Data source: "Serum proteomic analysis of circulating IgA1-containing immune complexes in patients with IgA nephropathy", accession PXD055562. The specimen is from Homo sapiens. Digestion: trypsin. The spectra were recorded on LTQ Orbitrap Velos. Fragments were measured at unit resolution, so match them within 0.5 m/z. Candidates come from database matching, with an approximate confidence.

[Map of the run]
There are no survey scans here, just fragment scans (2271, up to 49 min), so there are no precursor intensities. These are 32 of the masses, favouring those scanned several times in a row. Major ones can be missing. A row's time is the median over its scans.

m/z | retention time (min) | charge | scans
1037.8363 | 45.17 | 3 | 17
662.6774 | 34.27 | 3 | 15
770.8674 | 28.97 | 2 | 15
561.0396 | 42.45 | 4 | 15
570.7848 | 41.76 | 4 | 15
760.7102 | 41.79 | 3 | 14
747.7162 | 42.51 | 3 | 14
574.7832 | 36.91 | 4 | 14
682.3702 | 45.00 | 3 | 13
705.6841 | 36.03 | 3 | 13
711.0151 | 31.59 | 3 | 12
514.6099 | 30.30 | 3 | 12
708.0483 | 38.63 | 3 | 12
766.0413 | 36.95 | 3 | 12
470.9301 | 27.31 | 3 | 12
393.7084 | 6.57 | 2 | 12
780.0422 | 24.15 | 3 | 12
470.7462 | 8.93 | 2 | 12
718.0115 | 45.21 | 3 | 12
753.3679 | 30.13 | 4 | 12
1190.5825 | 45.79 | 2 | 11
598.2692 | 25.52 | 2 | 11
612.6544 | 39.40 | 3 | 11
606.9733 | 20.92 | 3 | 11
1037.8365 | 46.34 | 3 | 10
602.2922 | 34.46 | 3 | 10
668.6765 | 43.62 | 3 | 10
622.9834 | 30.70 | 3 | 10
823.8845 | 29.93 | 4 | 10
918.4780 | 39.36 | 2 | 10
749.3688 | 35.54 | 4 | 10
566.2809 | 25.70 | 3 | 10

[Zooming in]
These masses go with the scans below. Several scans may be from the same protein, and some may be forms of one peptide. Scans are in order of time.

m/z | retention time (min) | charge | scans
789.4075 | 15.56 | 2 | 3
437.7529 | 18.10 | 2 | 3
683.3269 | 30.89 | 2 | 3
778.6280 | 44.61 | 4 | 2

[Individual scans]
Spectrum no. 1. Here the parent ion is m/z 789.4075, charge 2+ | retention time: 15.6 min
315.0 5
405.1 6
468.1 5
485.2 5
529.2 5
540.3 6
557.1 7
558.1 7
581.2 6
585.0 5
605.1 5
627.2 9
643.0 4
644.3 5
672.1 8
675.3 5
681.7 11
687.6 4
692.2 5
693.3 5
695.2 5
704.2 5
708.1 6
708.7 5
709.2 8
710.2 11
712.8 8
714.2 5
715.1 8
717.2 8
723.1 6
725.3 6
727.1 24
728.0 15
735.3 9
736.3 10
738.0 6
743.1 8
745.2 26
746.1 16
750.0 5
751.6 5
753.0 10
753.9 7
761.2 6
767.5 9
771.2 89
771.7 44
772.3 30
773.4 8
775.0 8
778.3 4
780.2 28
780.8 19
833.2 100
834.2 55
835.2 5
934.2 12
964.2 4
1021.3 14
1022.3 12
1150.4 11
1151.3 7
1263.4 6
Peak annotations:
* 315.0 = b3
* 405.1 = y3
* 529.2 = a5
* 557.1 = b5
* 627.2 = b6-NH3
* 644.3 = b6
* 681.7 = y12(2+)
* 717.2 = a7
* 727.1 = b7-H2O
* 736.3 = y6
* 745.2 = b7
* 780.2 = parent-H2O(2+)
* 833.2 = y7
* 834.2 = y7+i
* 934.2 = y8
* 1021.3 = y9
* 1150.4 = y10
* 1151.3 = y10+i
* 1263.4 = y11
Best hit: SQVLESTPPPHVMR (prob. 99%)

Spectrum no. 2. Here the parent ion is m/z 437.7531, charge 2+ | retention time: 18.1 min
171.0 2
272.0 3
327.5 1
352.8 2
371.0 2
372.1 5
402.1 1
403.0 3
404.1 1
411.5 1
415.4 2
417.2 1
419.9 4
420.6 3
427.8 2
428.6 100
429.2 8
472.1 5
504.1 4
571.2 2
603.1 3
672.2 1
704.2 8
Peak annotations:
* 171.0 = b2
* 352.8 = y6(2+)
* 371.0 = b4
* 403.0 = y3
* 428.6 = parent-H2O(2+)
* 472.1 = b5
* 504.1 = y4
* 571.2 = b6
* 704.2 = y6
Best hit: AVISTVER (prob. 65%); else anything else (prob. 35%)

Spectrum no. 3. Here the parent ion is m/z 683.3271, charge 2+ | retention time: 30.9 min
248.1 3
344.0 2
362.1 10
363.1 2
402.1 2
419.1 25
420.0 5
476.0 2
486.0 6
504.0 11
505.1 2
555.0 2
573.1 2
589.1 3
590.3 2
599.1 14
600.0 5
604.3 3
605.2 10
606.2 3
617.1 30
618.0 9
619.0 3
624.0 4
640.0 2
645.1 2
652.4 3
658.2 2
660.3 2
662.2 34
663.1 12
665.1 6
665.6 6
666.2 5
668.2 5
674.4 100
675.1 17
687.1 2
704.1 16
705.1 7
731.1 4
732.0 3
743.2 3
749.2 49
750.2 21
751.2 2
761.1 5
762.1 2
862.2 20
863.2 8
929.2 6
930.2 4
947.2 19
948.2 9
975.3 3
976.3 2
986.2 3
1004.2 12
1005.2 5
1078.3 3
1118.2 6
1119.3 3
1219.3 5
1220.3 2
Peak annotations:
* 248.1 = y2
* 344.0 = y3-H2O
* 362.1 = y3
* 363.1 = y3+i
* 402.1 = y4-NH3
* 419.1 = y4
* 420.0 = y4+i
* 476.0 = a5
* 486.0 = b5-H2O
* 504.0 = b5
* 505.1 = b5+i
* 589.1 = a6
* 599.1 = b6-H2O
* 600.0 = b6-H2O+i
* 605.2 = y5
* 606.2 = y5+i
* 617.1 = b6
* 618.0 = b6+i
* 662.2 = y6
* 663.1 = y6+i
* 674.4 = parent-H2O(2+)
* 704.1 = b7
* 705.1 = b7+i
* 731.1 = y7-H2O
* 743.2 = b8-H2O
* 749.2 = y7
* 750.2 = y7+i
* 761.1 = b8
* 762.1 = b8+i
* 862.2 = y8
* 863.2 = y8+i
* 929.2 = b9-H2O
* 930.2 = b9-H2O+i
* 947.2 = b9
* 948.2 = b9+i
* 975.3 = y9
* 986.2 = b10-H2O
* 1004.2 = b10
* 1005.2 = b10+i
* 1078.3 = y10
* 1118.2 = b11
* 1119.3 = b11+i
* 1219.3 = b12
* 1220.3 = b12+i
Best hit: GTECLISGWGNTK (prob. 99%)

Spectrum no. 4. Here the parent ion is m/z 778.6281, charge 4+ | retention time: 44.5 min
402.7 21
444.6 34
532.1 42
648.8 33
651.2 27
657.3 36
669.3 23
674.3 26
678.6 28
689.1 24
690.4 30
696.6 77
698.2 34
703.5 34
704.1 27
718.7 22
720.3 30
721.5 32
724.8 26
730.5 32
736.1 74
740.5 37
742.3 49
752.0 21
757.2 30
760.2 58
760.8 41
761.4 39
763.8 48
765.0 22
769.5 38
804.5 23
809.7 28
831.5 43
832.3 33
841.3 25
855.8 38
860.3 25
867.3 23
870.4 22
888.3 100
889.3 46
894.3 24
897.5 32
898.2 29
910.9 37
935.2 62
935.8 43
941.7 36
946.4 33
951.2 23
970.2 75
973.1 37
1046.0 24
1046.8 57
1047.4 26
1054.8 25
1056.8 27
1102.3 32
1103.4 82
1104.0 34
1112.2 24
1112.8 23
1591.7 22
Peak annotations:
* 720.3 = y7
* 809.7 = y16(2+)
* 841.3 = b16(2+)
* 860.3 = y17(2+)
* 870.4 = y9-H2O
* 888.3 = y9
* 889.3 = y9+i
* 1112.8 = b21(2+)
Best hit: NFPPSQDASGDLYTTSSQLTLPATQCLAGK (prob. 60%); else anything else (prob. 40%)

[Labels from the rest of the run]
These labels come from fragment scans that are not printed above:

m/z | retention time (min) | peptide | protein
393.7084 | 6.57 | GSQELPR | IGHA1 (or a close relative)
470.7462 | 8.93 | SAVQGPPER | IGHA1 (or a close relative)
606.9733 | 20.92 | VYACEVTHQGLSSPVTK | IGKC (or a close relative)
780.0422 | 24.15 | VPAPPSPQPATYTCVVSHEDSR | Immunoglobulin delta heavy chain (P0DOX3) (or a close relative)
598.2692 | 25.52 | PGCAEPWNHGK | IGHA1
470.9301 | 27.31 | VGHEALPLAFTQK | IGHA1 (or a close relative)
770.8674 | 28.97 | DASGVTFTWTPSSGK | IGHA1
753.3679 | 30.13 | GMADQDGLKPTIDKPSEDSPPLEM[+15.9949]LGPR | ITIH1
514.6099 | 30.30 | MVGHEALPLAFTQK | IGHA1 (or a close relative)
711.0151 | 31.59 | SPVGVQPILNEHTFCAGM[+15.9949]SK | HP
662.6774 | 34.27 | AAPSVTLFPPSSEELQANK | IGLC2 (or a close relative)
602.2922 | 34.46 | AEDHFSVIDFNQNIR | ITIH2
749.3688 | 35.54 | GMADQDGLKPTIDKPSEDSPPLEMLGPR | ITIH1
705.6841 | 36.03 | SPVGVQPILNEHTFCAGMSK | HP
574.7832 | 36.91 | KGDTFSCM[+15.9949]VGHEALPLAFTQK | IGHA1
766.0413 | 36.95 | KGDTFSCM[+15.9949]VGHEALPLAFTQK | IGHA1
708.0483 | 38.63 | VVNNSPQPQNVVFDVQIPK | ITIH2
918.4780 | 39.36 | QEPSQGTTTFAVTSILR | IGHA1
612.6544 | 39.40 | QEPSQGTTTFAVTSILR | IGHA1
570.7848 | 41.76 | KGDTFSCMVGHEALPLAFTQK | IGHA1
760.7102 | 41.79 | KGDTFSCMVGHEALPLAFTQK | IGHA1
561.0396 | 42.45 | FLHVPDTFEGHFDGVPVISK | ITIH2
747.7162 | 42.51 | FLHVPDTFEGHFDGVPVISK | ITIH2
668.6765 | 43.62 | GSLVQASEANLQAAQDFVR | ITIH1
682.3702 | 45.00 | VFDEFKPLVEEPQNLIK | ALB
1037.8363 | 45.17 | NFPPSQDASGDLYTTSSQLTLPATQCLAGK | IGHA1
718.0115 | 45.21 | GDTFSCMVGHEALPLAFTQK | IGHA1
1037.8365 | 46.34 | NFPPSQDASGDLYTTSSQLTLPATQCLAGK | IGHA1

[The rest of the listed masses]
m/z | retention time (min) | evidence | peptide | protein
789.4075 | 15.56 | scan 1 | SQVLESTPPPHVMR | ITIH2
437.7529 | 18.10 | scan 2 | AVISTVER (uncertain) | -
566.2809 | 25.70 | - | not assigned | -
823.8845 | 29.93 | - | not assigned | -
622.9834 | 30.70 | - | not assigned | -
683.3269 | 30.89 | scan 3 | GTECLISGWGNTK | Trypsin (P00761) of Sus scrofa, a contaminant
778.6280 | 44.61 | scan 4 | NFPPSQDASGDLYTTSSQLTLPATQCLAGK (uncertain) | IGHA1, if the peptide is right
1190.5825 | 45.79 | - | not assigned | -